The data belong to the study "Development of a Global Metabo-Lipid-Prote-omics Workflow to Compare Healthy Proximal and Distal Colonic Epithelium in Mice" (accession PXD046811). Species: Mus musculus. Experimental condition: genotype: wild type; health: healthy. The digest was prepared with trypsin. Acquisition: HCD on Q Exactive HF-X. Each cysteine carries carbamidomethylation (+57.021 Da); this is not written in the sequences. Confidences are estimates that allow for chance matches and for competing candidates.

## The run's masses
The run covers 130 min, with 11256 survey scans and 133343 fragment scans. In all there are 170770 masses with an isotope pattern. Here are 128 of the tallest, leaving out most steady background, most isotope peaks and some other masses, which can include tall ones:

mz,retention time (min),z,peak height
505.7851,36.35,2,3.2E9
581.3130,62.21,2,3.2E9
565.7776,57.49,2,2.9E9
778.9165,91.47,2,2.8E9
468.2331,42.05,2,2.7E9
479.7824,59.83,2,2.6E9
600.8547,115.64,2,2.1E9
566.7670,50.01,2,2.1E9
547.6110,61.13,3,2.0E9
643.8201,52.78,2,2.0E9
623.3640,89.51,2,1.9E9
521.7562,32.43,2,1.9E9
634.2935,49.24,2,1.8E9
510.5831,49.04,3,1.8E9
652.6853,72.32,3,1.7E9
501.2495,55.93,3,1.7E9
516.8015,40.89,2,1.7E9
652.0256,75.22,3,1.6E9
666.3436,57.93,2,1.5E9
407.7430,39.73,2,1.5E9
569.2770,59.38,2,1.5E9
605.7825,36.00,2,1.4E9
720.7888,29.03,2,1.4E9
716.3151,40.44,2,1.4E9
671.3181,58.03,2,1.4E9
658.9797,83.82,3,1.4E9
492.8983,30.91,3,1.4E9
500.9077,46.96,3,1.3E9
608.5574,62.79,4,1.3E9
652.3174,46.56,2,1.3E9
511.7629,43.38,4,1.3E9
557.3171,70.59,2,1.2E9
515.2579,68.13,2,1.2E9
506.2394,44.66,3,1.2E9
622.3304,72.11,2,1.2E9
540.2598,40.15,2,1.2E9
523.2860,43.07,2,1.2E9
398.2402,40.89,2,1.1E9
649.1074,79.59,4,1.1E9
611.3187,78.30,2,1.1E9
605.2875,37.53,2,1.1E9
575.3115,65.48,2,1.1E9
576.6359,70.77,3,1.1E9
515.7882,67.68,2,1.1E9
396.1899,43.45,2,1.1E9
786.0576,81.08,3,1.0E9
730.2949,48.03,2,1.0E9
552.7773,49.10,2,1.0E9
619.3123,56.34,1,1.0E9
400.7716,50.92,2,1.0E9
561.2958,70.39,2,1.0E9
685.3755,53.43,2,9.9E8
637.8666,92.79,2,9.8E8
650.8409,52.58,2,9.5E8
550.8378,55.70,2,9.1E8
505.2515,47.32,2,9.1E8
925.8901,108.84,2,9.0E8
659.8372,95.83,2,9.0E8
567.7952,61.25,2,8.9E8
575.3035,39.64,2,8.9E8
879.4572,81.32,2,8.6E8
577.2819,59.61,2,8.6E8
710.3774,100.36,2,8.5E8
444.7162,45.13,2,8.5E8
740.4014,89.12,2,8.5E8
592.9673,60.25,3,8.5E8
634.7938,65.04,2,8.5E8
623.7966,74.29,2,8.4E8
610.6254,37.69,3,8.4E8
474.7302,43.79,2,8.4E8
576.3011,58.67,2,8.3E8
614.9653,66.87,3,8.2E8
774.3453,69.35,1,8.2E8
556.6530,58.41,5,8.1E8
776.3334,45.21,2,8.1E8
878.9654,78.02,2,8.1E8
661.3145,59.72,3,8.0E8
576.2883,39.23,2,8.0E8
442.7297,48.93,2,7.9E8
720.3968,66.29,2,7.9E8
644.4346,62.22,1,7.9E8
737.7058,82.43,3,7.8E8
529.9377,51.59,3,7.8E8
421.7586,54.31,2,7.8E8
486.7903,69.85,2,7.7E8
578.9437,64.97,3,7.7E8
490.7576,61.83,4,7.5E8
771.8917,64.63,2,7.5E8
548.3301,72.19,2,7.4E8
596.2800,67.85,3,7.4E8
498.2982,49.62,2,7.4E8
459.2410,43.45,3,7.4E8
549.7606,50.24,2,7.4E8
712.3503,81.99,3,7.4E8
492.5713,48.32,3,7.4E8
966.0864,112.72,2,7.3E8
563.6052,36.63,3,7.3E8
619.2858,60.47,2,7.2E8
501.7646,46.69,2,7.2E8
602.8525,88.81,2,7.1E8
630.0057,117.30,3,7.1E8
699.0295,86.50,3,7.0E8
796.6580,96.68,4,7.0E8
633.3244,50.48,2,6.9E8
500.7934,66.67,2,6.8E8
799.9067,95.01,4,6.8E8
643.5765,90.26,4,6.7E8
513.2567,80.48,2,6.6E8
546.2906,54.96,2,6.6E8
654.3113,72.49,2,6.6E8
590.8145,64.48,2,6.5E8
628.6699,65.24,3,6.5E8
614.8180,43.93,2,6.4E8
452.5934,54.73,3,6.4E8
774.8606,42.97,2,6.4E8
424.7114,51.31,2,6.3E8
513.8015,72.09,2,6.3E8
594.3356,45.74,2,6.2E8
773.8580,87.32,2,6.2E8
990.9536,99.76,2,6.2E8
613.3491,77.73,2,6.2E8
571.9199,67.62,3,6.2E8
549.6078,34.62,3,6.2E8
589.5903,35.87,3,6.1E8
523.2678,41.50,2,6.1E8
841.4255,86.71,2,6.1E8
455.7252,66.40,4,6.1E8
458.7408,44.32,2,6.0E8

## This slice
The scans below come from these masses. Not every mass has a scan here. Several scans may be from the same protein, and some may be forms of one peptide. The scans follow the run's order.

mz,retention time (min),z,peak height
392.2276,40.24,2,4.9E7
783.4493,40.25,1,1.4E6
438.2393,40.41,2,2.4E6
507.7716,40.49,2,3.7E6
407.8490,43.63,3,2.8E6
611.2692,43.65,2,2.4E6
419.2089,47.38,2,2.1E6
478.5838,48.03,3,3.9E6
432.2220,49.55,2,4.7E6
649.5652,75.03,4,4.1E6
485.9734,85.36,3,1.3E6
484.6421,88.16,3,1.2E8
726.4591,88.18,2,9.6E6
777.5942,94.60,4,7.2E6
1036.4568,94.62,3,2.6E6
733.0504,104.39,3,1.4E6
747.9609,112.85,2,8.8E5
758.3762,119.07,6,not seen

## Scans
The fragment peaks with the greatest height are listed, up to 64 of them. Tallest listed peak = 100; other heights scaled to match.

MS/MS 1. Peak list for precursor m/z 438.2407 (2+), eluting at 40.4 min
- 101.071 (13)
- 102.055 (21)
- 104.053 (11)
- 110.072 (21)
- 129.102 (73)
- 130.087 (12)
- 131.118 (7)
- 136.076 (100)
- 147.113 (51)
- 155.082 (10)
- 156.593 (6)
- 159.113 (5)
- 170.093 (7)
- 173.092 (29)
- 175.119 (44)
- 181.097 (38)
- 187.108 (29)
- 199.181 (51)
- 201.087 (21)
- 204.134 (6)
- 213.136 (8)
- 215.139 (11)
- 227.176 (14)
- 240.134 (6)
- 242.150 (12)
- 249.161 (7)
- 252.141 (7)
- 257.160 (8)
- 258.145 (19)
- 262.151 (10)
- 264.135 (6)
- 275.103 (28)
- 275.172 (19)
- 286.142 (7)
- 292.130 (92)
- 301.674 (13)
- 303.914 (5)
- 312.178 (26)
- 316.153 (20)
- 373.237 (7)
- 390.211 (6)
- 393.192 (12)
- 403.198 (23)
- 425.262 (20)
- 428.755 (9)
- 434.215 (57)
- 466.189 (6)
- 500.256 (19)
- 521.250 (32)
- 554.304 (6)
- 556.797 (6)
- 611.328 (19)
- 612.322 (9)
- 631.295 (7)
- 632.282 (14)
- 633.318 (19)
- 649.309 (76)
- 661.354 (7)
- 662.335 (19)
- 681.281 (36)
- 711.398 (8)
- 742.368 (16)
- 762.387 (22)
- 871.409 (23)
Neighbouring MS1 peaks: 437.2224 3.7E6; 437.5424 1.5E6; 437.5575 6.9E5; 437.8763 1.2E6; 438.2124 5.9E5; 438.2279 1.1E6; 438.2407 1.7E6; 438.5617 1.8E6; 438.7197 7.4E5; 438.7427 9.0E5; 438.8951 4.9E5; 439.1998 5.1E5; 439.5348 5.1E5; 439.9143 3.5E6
Top hit: LLQQMSR
Certainty: very high
Protein: Beta-1,4-galactosyltransferase 4 (B4galt4, Q9JJ04)
What each peak is:
  649.31 y5
  199.18 a2
  175.12 y1
  521.25 y4
  762.39 y6
  316.15 y5-H2O++
  632.28 y5-NH3
  227.18 b2
  101.07 immonium Q
  393.19 y3
  104.05 immonium M
  262.15 y2
  631.30 y5-H2O
Probably co-isolated: AEIKEMGEIHR (3+), giving b2 201.09, y2 312.18, y3 425.26, y4 554.30, y5 611.33, y6 742.37, y7 871.41

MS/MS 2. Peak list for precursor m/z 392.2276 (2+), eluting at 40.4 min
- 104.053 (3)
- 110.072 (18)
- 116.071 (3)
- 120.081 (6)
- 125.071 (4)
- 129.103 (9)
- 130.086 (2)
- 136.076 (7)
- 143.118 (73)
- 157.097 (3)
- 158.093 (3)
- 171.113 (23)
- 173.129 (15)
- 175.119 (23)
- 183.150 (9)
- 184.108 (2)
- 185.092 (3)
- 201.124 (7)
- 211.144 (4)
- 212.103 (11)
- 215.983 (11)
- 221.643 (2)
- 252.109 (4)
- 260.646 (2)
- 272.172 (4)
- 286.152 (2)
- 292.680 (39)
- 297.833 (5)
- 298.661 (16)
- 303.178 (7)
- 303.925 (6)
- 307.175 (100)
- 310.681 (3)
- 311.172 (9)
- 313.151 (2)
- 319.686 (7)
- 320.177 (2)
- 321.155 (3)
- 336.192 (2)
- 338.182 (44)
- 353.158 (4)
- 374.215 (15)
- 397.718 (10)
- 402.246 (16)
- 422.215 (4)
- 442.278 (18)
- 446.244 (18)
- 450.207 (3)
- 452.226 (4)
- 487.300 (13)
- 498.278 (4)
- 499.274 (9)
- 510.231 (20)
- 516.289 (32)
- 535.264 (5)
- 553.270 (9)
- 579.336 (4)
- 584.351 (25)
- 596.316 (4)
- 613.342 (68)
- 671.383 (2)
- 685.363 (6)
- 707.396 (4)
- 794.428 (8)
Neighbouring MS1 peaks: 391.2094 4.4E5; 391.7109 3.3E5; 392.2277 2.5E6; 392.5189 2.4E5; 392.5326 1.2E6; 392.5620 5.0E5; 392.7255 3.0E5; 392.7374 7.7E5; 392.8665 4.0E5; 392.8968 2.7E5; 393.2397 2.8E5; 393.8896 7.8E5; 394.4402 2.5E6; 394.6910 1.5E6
Top hit: GLPNVQR
Certainty: very high
Protein: Isocitrate dehydrogenase [NADP] cytoplasmic (Idh1, O88844)
What each peak is:
  307.18 y5++
  143.12 a2
  613.34 y5
  516.29 y4
  171.11 b2
  175.12 y1
  402.25 y3
  298.66 y5-NH3++
  212.10 internal PN
  311.17 internal PNV
  183.15 internal LP-CO
  303.18 y2
  211.14 internal LP
  498.28 y4-H2O
  596.32 y5-NH3
  158.09 y1-NH3
  286.15 y2-NH3
  184.11 internal PN-CO

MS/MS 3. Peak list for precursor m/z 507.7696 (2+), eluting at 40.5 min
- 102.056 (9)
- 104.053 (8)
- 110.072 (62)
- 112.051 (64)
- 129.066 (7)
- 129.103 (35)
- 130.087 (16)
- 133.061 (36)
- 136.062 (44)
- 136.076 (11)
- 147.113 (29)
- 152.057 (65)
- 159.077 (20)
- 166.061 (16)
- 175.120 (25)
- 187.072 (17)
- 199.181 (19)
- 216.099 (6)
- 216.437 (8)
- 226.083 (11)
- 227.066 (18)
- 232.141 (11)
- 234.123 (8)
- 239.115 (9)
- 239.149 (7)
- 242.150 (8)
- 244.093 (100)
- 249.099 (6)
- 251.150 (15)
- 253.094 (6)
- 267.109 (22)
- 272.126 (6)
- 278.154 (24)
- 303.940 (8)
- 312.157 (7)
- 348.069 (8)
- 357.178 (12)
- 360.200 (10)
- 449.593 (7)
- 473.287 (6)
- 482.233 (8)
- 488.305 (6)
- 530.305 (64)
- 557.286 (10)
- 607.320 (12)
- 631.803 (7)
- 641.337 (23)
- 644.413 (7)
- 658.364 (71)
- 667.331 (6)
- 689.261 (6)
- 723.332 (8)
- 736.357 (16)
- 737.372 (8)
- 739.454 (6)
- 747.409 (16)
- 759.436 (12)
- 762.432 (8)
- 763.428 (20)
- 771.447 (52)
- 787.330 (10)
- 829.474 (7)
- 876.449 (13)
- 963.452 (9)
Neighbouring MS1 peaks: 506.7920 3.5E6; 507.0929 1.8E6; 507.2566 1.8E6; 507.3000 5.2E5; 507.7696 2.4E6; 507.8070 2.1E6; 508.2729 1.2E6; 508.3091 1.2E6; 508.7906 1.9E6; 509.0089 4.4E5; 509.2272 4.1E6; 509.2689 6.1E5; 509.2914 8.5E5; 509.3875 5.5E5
Top hit: DQIQGLQGR
Certainty: very high
Protein: Fibroleukin (Fgl2, P12804)
What each peak is:
  244.09 b2
  658.36 y6
  530.31 y5
  771.45 y7
  175.12 y1
  641.34 y6-NH3
  227.07 b2-NH3
  357.18 b3
  232.14 y2
  226.08 b2-H2O
  360.20 y3
  473.29 y4
  216.10 a2

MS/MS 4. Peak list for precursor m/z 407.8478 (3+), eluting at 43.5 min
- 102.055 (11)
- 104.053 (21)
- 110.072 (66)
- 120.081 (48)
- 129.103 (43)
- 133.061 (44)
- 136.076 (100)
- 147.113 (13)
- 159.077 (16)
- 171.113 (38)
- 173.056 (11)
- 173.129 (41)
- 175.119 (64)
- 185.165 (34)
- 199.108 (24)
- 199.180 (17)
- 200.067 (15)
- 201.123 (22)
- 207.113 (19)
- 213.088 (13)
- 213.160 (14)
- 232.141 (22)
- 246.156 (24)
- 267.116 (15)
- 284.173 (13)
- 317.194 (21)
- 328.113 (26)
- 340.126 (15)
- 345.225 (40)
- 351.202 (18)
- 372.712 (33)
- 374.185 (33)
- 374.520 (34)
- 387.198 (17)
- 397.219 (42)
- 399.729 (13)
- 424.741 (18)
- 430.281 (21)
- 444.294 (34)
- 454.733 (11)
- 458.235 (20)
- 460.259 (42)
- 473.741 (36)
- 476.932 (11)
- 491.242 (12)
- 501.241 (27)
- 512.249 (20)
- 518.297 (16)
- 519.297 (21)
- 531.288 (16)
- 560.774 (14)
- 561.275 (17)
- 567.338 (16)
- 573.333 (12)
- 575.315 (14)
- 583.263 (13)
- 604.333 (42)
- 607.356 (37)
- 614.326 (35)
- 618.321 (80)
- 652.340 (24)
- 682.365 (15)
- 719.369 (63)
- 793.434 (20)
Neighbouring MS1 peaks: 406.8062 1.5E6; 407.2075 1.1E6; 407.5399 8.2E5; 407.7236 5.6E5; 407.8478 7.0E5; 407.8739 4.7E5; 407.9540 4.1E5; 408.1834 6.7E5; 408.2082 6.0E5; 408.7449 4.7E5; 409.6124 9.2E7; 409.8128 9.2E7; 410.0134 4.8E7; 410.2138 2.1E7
Top hit: DCSDHYVLGR
Certainty: very high
Protein: Fibroleukin (Fgl2, P12804)
What each peak is:
  136.08 immonium Y
  110.07 immonium H
  175.12 y1
  345.23 y3
  607.36 y5
  473.74 y8++
  444.29 y4
  372.71 y6++
  232.14 y2
  340.13 internal SDH
Probably co-isolated: VPDDPEHLAAR (3+), giving y2 246.16, y3 317.19, y4 430.28, y5 567.34, y7 793.43

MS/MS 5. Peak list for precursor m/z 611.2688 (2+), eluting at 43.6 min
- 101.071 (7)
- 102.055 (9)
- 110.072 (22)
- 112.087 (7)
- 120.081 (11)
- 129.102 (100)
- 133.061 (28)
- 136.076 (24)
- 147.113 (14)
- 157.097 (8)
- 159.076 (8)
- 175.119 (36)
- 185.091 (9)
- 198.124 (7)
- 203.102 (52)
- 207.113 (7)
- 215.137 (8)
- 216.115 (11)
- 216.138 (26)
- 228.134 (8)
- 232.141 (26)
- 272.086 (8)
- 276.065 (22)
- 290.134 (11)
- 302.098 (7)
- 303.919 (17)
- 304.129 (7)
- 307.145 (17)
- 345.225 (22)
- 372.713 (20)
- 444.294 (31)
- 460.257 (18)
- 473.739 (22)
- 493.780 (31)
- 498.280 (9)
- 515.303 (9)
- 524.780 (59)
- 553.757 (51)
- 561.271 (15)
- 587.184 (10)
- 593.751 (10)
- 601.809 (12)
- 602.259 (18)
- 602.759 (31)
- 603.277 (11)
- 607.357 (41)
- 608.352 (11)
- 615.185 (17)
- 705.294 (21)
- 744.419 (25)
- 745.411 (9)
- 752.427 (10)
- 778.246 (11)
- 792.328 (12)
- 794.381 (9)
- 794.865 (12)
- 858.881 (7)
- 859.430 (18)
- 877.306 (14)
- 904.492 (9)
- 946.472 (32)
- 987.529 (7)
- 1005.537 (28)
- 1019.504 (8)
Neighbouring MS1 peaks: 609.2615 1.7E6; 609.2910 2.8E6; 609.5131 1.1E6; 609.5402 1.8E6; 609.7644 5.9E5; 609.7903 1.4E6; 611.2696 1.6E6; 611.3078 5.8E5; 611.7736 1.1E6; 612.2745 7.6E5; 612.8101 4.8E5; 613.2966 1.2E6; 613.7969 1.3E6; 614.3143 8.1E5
Same neutral mass as scan 4, in a different charge state and at about the same time. Recurring here: that scan's y1, y2, y3, y4, y5, y6++ and y8++.
Top hit: DCSDHYVLGR
Certainty: very high
Protein: Fibroleukin (Fgl2, P12804)
What each peak is:
  553.76 y9++
  607.36 y5
  175.12 y1
  946.47 y8
  444.29 y4
  602.76 precursor-NH3++
  232.14 y2
  744.42 y6
  136.08 immonium Y
  110.07 immonium H
  276.07 b2
  345.23 y3
  473.74 y8++
  372.71 y6++
  859.43 y7
  602.26 precursor-H2O++
  615.19 b5
  877.31 b7
  778.25 b6
  587.18 a5
  112.09 immonium R-NH3

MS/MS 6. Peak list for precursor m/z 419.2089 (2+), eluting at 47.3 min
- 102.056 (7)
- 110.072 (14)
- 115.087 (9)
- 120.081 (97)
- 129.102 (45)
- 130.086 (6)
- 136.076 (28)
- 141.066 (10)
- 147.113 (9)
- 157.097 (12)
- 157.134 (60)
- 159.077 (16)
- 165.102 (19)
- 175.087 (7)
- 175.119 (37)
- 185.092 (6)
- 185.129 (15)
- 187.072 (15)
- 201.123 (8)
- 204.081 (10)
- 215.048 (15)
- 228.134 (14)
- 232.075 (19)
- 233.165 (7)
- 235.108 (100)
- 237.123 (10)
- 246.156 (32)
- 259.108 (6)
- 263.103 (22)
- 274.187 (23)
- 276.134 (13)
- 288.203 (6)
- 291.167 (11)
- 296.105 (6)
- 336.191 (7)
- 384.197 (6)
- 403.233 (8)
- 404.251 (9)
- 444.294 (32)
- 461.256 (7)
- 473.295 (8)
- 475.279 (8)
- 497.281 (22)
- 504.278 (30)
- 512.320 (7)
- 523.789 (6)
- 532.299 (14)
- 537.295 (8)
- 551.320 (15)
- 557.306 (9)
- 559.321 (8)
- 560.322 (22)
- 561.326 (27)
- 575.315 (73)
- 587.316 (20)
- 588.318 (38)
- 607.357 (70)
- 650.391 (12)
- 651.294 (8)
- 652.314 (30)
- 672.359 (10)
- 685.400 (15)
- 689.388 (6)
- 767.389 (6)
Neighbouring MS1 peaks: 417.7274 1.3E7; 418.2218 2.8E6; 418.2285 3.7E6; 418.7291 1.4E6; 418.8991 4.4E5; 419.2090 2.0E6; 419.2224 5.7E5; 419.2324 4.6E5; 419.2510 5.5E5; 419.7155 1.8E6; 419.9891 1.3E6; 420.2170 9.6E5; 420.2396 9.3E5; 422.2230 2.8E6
Top hit: DFATEVR
Certainty: very high
Protein: Signal transducing adapter molecule 2 (Stam2, O88811)
What each peak is:
  235.11 a2
  120.08 immonium F
  575.32 y5
  175.12 y1
  504.28 y4
  274.19 y2
  263.10 b2
  557.31 y5-H2O
  403.23 y3
  102.06 immonium E

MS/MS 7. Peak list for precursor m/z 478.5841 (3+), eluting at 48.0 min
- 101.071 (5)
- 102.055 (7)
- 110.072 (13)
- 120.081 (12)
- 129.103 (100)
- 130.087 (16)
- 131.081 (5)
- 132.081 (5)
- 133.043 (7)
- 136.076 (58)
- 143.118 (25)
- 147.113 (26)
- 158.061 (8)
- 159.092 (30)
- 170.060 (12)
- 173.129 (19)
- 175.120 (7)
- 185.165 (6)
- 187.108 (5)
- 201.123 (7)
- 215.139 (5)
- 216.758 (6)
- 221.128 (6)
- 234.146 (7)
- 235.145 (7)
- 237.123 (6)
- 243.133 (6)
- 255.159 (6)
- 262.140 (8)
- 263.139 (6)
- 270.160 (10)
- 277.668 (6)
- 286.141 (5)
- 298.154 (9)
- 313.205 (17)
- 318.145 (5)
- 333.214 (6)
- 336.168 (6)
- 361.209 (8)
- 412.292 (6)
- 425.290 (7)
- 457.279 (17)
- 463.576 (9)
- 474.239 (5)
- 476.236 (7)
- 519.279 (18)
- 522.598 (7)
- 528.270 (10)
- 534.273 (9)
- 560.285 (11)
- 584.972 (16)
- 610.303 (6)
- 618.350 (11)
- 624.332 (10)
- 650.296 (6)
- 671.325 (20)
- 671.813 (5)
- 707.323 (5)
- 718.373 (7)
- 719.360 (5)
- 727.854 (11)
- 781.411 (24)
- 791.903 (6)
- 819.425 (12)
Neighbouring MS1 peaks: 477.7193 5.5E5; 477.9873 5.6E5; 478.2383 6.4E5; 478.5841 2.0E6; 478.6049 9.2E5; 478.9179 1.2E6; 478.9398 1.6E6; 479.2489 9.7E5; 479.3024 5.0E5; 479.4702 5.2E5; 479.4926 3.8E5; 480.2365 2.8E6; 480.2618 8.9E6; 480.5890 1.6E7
Top hit: WKATYIHNCLK
Certainty: very high
Protein: Vacuolar protein sorting-associated protein VTA1 homolog (Vta1, Q9CR26)
What each peak is:
  129.10 y1-H2O
  136.08 immonium Y
  159.09 immonium W
  147.11 y1
  671.33 y5
  130.09 y1-NH3
  110.07 immonium H
  560.29 y9++
  624.33 y10++
  534.27 y4
  298.15 b2-NH3
  133.04 immonium C(cam)
  336.17 y5++
  474.24 y7++
Probably co-isolated: TVKQPVYVADVSK (3+), giving b2 201.12, y2 234.15, y3 333.21, b4 457.28, y5 519.28, y6 618.35, y7 781.41

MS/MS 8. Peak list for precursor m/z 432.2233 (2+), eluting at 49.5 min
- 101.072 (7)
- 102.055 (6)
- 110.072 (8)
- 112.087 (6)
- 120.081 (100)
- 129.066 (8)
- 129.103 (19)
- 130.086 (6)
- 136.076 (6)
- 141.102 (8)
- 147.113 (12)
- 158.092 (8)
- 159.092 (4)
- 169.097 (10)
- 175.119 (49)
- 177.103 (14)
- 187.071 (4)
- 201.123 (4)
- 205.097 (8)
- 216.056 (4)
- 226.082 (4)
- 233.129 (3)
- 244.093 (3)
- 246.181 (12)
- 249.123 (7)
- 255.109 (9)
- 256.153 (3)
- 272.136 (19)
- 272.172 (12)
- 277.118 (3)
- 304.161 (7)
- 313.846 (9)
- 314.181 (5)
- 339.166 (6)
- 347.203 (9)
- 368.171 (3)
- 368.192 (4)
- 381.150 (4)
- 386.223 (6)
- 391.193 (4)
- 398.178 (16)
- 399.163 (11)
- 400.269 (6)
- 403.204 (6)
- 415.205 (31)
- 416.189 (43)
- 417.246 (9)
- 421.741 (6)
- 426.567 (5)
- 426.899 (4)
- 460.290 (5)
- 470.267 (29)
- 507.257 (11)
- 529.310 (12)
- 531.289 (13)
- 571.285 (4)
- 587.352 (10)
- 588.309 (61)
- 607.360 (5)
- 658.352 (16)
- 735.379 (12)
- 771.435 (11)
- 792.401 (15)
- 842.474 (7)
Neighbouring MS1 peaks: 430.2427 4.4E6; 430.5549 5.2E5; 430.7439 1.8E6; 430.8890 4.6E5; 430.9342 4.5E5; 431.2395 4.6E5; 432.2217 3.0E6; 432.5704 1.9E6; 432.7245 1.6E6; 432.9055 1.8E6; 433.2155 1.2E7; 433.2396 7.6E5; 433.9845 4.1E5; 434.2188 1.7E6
Top hit: AGFGNLER
Certainty: very high
Protein: Fibroleukin (Fgl2, P12804)
What each peak is:
  120.08 immonium F
  588.31 y5
  175.12 y1
  792.40 y7
  531.29 y4
  735.38 y6
  417.25 y3
  158.09 y1-NH3
  129.07 b2
  304.16 y2
  101.07 a2
  112.09 immonium R-NH3
  102.06 immonium E
  571.29 y5-NH3
  368.19 y6++

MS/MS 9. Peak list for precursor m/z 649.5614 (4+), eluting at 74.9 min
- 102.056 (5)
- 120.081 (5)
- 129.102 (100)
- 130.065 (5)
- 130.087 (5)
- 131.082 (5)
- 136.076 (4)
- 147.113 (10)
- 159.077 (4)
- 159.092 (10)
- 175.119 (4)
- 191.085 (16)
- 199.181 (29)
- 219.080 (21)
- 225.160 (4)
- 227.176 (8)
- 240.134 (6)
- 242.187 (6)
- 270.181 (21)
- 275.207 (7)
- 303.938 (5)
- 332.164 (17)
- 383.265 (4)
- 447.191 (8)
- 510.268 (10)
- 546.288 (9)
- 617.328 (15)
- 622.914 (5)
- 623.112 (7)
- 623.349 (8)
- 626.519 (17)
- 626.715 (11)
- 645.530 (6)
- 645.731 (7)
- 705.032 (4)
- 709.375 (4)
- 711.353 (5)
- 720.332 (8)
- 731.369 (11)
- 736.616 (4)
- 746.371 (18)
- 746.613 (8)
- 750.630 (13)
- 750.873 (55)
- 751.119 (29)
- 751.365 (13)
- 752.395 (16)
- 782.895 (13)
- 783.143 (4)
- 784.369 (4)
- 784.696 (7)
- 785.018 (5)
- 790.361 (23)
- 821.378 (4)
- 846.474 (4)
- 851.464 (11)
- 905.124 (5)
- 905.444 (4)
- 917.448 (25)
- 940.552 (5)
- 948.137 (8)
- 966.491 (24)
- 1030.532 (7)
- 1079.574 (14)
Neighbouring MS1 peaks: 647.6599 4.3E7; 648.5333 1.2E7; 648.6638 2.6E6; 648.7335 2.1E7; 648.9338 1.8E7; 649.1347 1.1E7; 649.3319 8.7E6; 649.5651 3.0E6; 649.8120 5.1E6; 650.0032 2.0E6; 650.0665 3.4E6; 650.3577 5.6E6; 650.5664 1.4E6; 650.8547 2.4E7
Top hit: IISNSGHSFNVDFDDTEDKSVLR
Certainty: low
Protein: Carbonic anhydrase 13 (Ca13, Q9D6N1), if the peptide is right
What each peak is:
  199.18 a2
  790.36 y21+++
  720.33 y12++
  227.18 b2
  120.08 immonium F
  102.06 immonium E
  175.12 y1
  846.47 y7
  709.38 b7

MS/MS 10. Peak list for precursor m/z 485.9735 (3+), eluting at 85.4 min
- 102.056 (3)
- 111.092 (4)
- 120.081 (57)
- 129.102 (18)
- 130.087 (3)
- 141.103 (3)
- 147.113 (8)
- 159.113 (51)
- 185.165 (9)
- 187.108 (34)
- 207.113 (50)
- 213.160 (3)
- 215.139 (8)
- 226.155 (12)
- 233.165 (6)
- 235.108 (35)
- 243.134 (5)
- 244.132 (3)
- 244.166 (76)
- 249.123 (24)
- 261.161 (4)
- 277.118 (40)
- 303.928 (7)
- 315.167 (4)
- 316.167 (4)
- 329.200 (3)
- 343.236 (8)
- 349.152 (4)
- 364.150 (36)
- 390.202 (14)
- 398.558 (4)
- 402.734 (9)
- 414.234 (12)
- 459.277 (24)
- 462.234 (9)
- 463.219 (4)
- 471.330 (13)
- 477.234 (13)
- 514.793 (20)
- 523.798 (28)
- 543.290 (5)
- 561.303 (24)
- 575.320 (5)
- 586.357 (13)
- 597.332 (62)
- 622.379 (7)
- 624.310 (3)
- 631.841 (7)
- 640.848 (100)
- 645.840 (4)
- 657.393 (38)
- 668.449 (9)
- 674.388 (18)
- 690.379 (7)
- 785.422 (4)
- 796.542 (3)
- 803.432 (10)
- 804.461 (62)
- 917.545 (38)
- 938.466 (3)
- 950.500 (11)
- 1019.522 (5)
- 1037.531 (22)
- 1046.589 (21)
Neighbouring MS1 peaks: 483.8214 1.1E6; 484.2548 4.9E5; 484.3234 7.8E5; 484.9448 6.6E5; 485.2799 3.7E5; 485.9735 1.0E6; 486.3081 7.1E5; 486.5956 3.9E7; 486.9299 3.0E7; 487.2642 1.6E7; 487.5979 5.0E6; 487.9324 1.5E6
Top hit: not identified

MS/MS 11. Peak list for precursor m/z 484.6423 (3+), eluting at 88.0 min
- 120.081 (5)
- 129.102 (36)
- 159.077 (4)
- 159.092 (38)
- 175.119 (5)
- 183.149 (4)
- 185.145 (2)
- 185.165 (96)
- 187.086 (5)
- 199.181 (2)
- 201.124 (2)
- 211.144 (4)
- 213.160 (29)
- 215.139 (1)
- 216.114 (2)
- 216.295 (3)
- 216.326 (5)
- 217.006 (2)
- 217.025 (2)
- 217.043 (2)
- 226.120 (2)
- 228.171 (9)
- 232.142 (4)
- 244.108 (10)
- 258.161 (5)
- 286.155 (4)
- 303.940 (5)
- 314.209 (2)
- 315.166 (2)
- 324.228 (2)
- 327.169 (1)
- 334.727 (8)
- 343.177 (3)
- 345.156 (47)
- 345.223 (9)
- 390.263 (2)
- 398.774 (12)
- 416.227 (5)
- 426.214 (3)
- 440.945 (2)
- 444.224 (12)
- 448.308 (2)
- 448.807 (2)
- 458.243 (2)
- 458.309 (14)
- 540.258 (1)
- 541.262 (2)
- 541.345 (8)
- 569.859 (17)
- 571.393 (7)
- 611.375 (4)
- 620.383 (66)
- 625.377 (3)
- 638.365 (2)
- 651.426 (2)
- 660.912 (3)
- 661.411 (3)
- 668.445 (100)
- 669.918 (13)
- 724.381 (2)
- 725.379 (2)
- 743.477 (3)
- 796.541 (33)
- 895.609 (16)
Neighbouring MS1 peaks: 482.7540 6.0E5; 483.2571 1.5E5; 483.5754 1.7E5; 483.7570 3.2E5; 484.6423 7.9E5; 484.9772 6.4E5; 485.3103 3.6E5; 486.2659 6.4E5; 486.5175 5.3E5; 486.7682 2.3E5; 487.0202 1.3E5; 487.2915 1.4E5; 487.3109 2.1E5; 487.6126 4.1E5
Top hit: LVTGWVKPIIIGR
Certainty: very high
Protein: Isocitrate dehydrogenase [NADP] cytoplasmic (Idh1, O88844)
What each peak is:
  668.45 y6
  185.17 a2
  620.38 y11++
  345.16 internal TGW
  159.09 immonium W
  796.54 y7
  213.16 b2
  569.86 y10++
  895.61 y8
  458.31 y4
  669.92 y12++
  444.22 internal VTGW
  398.77 y7++
  244.11 internal GW
  228.17 internal VK
  345.22 y3
  541.35 y9++
  334.73 y6++
  571.39 y5
  175.12 y1
  258.16 internal WV-CO
  183.15 internal PI-CO
  211.14 internal PI
  232.14 y2
  611.38 y11-H2O++
  286.16 internal WV
  159.08 internal TG
  661.41 y12-H2O++ isotope
  660.91 y12-H2O++
  343.18 internal GWV
  324.23 internal PII
  201.12 internal VT
  651.43 y6-NH3
  638.37 b6-H2O
  448.81 y8++ isotope
  216.11 internal GW-CO
  314.21 b3
  448.31 y8++
  390.26 y7-NH3++

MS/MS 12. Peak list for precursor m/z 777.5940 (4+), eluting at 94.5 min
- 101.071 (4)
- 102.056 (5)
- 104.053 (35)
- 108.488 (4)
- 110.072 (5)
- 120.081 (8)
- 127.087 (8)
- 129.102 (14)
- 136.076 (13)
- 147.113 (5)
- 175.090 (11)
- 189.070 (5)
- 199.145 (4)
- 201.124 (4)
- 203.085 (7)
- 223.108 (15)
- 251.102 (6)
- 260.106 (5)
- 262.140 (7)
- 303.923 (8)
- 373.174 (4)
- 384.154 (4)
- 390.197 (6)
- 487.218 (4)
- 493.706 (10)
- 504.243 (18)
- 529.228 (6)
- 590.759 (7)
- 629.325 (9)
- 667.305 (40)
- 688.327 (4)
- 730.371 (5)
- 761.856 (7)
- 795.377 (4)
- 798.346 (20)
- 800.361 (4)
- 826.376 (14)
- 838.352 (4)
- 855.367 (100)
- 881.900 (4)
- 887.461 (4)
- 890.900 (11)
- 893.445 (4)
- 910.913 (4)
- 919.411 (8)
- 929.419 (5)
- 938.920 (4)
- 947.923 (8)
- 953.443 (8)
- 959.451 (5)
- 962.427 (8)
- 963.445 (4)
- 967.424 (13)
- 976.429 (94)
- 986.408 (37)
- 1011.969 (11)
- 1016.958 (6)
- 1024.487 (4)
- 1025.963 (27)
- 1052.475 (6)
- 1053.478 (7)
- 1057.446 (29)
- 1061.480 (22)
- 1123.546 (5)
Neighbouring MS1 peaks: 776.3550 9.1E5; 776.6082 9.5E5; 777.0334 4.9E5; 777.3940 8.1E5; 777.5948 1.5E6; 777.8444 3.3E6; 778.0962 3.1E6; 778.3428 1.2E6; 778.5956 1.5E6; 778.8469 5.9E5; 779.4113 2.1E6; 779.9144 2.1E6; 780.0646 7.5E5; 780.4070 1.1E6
Top hit: DGTQKVTYMVHDFEEGGGVAMGMYNQDK
Certainty: very high
Protein: Isocitrate dehydrogenase [NADP] cytoplasmic (Idh1, O88844)
What each peak is:
  855.37 y7
  976.43 b18++
  667.31 y5
  986.41 y8
  104.05 immonium M
  1057.45 y9
  1025.96 b19++
  1061.48 b20++
  798.35 y6
  504.24 y4
  826.38 b14++
  129.10 y1-H2O
  136.08 immonium Y
  967.42 b18-H2O++
  175.09 internal AM-CO
  890.90 b15++
  493.71 y8++
  629.33 b6
  947.92 b17++
  919.41 b16++
  120.08 immonium F
  262.14 y2
  761.86 b13++
  203.09 internal AM
  390.20 y3
  1016.96 b19-H2O++
  529.23 y9++
  1052.48 b20-H2O++
  189.07 internal MG
  730.37 b7
  1123.55 b10
  102.06 immonium E
  260.11 internal AMG
  147.11 y1
  110.07 immonium H
  688.33 b12++
  881.90 b15-H2O++
  938.92 b17-H2O++
  384.15 b4-H2O
  201.12 internal VT
  1024.49 b9
  893.45 b8
  487.22 y4-NH3
  101.07 immonium Q
  373.17 y3-NH3

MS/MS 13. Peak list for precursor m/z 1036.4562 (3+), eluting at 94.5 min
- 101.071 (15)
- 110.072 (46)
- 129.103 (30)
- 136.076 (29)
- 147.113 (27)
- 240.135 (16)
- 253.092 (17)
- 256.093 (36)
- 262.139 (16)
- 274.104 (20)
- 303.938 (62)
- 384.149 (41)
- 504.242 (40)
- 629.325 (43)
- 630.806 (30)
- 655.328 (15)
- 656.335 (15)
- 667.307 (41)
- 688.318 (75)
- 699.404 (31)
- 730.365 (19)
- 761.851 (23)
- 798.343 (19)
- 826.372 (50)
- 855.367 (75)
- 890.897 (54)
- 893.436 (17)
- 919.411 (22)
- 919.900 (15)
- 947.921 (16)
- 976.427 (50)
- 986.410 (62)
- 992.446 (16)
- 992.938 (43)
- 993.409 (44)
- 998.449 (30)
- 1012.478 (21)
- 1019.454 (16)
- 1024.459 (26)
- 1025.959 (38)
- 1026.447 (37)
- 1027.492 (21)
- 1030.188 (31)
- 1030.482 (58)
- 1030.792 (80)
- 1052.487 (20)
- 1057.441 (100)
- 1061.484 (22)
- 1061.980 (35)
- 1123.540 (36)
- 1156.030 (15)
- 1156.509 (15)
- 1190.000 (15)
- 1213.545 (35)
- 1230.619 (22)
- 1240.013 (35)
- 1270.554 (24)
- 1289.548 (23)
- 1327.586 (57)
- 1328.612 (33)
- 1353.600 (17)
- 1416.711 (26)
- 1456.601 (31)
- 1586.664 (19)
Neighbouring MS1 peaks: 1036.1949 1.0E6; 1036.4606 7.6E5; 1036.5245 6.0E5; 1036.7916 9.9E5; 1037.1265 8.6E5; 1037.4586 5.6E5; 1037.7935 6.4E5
The same neutral mass as scan 12, at another charge and at about the same time. Shared peaks include that scan's y1, y2, y4, y5, y6, y7, y8 and y9.
Top hit: DGTQKVTYMVHDFEEGGGVAMGMYNQDK
Certainty: very high
Protein: Isocitrate dehydrogenase [NADP] cytoplasmic (Idh1, O88844)
What each peak is:
  1057.44 y9
  1030.79 precursor-NH3+++
  855.37 y7
  688.32 b12++
  986.41 y8
  1327.59 y13
  890.90 b15++
  826.37 b14++
  976.43 b18++
  110.07 immonium H
  629.33 b6
  667.31 y5
  384.15 b4-H2O
  504.24 y4
  1025.96 b19++
  1123.54 b10
  256.09 b3-H2O
  1240.01 y22++
  1061.98 b20++ isotope
  1213.55 y11
  1456.60 y14
  129.10 y1-H2O
  630.81 b11++
  136.08 immonium Y
  147.11 y1
  1270.55 y12
  1289.55 y23++
  761.85 b13++
  919.41 b16++
  1061.48 b20++
  274.10 b3
  1052.49 b20-H2O++
  798.34 y6
  730.37 b7
  1353.60 y24++
  253.09 internal HD
  893.44 b8
  262.14 y2
  947.92 b17++
  1156.51 y10
  101.07 immonium Q

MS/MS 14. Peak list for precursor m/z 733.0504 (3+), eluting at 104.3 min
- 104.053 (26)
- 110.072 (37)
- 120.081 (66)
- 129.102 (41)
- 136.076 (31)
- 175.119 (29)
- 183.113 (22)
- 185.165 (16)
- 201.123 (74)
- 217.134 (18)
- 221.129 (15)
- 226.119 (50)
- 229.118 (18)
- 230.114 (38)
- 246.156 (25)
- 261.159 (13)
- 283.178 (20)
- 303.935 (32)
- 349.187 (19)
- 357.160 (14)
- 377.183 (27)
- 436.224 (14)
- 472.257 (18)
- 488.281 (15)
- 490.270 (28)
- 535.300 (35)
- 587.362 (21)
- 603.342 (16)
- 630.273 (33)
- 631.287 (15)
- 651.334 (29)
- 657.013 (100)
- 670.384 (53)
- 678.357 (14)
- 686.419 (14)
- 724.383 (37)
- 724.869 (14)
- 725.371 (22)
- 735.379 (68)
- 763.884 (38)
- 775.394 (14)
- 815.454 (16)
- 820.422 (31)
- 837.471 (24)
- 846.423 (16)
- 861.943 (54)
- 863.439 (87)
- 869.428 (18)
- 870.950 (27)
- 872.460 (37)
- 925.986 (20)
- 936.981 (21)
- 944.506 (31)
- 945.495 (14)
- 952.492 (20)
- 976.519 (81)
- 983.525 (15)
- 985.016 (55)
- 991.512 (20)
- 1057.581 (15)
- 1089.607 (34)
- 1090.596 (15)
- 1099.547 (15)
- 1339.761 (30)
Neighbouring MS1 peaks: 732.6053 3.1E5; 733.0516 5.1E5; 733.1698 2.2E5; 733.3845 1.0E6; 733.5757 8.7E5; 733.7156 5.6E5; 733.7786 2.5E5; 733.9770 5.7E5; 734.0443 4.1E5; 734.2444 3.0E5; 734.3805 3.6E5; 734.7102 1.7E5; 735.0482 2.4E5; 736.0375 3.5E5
Top hit: EVPQMCIPGKIEEVVLEAR
Certainty: very high
Protein: Glycogen debranching enzyme (Agl, F8VPN4)
What each peak is:
  657.01 y17+++
  201.12 a2
  985.02 y17++
  670.38 y12++
  872.46 y15++
  630.27 internal PQMCI
  944.51 y8
  1339.76 y12
  175.12 y1
  104.05 immonium M
  246.16 y2
  283.18 internal PGK
  229.12 b2
  815.45 y7
  846.42 b15-H2O++
  1057.58 y9
  488.28 y4
  357.16 internal PQM
  686.42 y6
Probably co-isolated: TGAFLLQGFIQDR (2+), giving b3 230.11, b4 377.18, b5 490.27, y5 678.36, y6 735.38, y7 863.44, y8 976.52, y9 1089.61

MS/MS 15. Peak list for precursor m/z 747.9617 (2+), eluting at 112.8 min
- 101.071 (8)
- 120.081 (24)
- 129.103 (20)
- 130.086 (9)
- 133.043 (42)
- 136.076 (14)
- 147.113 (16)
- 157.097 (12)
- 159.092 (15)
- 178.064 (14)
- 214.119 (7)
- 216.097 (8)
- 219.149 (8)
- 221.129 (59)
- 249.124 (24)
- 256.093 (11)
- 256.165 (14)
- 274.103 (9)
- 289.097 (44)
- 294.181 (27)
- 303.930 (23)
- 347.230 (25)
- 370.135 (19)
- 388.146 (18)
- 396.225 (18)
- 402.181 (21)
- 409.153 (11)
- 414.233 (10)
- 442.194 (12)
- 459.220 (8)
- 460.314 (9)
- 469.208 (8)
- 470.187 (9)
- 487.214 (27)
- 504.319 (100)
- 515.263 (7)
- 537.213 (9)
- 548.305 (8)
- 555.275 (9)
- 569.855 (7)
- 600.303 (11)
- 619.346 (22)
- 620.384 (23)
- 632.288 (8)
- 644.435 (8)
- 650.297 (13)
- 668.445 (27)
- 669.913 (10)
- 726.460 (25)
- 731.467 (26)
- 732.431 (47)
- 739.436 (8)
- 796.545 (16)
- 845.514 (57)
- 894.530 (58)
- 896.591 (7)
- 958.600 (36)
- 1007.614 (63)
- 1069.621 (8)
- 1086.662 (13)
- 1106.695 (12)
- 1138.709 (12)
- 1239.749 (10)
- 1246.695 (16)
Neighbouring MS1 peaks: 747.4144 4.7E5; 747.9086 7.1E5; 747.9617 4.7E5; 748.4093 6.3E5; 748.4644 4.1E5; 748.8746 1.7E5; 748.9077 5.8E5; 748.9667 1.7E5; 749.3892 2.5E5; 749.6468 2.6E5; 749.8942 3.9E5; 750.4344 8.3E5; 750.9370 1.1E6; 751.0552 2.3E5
Against scan 11, this peptide measures about 43.00 Da heavier. The peaks in common include scan 11's y6, y7, y10++, y11++ and y12++. Moved by the same mass: scan 11's b2 to 256.17.
Top hit: [Carbamyl]-LVTGWVKPIIIGR
Certainty: high
Protein: Isocitrate dehydrogenase [NADP] cytoplasmic (Idh1, O88844)
What each peak is:
  668.45 y6
  620.38 y11++
  129.10 a1
  396.23 b4-H2O
  796.55 y7
  159.09 immonium W
  256.17 b2
  1138.71 y10
  157.10 b1
  600.30 b5
  669.91 y12++
  414.23 b4
  1239.75 y11
  739.44 precursor-NH3++
  569.86 y10++

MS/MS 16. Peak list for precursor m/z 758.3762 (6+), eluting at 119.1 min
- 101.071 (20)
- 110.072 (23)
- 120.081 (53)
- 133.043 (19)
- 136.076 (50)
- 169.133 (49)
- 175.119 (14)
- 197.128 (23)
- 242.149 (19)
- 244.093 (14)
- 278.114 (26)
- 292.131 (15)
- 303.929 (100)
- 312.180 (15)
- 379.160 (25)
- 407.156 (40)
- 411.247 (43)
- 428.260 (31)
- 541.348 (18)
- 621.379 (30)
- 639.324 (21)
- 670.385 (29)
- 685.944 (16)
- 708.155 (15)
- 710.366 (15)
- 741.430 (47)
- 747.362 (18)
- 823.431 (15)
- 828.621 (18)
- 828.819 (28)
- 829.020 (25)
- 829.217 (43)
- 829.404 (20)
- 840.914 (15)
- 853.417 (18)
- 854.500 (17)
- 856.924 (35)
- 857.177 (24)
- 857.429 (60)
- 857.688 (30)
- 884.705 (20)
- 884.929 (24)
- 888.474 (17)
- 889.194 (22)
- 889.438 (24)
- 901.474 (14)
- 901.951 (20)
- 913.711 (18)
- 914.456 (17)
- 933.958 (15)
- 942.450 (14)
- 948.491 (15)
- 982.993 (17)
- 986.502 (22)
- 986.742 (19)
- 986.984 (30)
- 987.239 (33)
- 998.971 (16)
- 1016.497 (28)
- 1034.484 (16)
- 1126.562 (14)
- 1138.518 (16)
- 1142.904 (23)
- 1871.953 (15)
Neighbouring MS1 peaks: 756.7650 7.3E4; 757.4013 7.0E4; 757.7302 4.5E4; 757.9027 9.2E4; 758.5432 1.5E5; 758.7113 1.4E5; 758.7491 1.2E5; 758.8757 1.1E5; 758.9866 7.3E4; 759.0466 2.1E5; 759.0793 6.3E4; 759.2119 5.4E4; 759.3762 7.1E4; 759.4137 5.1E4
Top hit: YGGEPVGSFVQPCLRPLMPAIAHALFMDITHDNECPIVHR
Certainty: low
Protein: Glycogen debranching enzyme (Agl, F8VPN4), if the peptide is right
What each peak is:
  120.08 immonium F
  136.08 immonium Y
  411.25 y3
  407.16 b4
  621.38 y5
  278.11 b3
  379.16 a4
  110.07 immonium H
  101.07 immonium Q
  133.04 immonium C(cam)
  998.97 y16++
  1034.48 y17++
  292.13 internal GSF
  312.18 y2
  1126.56 b21-H2O++
  175.12 y1
  244.09 internal GGE

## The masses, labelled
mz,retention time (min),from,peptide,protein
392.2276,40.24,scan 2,GLPNVQR,Idh1
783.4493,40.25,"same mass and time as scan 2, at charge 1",GLPNVQR,Idh1
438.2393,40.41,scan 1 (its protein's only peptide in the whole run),LLQQMSR,B4galt4 (rests on one peptide)
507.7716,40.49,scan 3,DQIQGLQGR,Fgl2
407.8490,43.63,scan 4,DCSDHYVLGR,Fgl2
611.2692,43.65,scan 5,DCSDHYVLGR,Fgl2
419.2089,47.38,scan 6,DFATEVR,Stam2
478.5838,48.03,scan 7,WKATYIHNCLK,Vta1
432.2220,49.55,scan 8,AGFGNLER,Fgl2
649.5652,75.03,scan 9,IISNSGHSFNVDFDDTEDKSVLR (uncertain),"Ca13, if the peptide is right"
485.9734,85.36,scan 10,unassigned,-
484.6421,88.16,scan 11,LVTGWVKPIIIGR,Idh1
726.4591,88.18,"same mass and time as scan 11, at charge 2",LVTGWVKPIIIGR,Idh1
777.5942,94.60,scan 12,DGTQKVTYMVHDFEEGGGVAMGMYNQDK,Idh1
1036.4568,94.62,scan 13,DGTQKVTYMVHDFEEGGGVAMGMYNQDK,Idh1
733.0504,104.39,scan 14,EVPQMCIPGKIEEVVLEAR,Agl
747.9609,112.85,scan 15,[Carbamyl]-LVTGWVKPIIIGR,Idh1
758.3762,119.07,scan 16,YGGEPVGSFVQPCLRPLMPAIAHALFMDITHDNECPIVHR (uncertain),"Agl, if the peptide is right"

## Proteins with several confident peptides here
- Scans 2, 11, 12, 13 and 15: 3 peptides of Isocitrate dehydrogenase [NADP] cytoplasmic (Idh1, O88844). These scans cover residues 120-132, 160-187 and 382-388 of its 414 residues.
- Scans 3, 4, 5 and 8: 3 peptides of Fibroleukin (Fgl2, P12804). These scans cover residues 142-150, 205-214 and 266-273 of its 432 residues.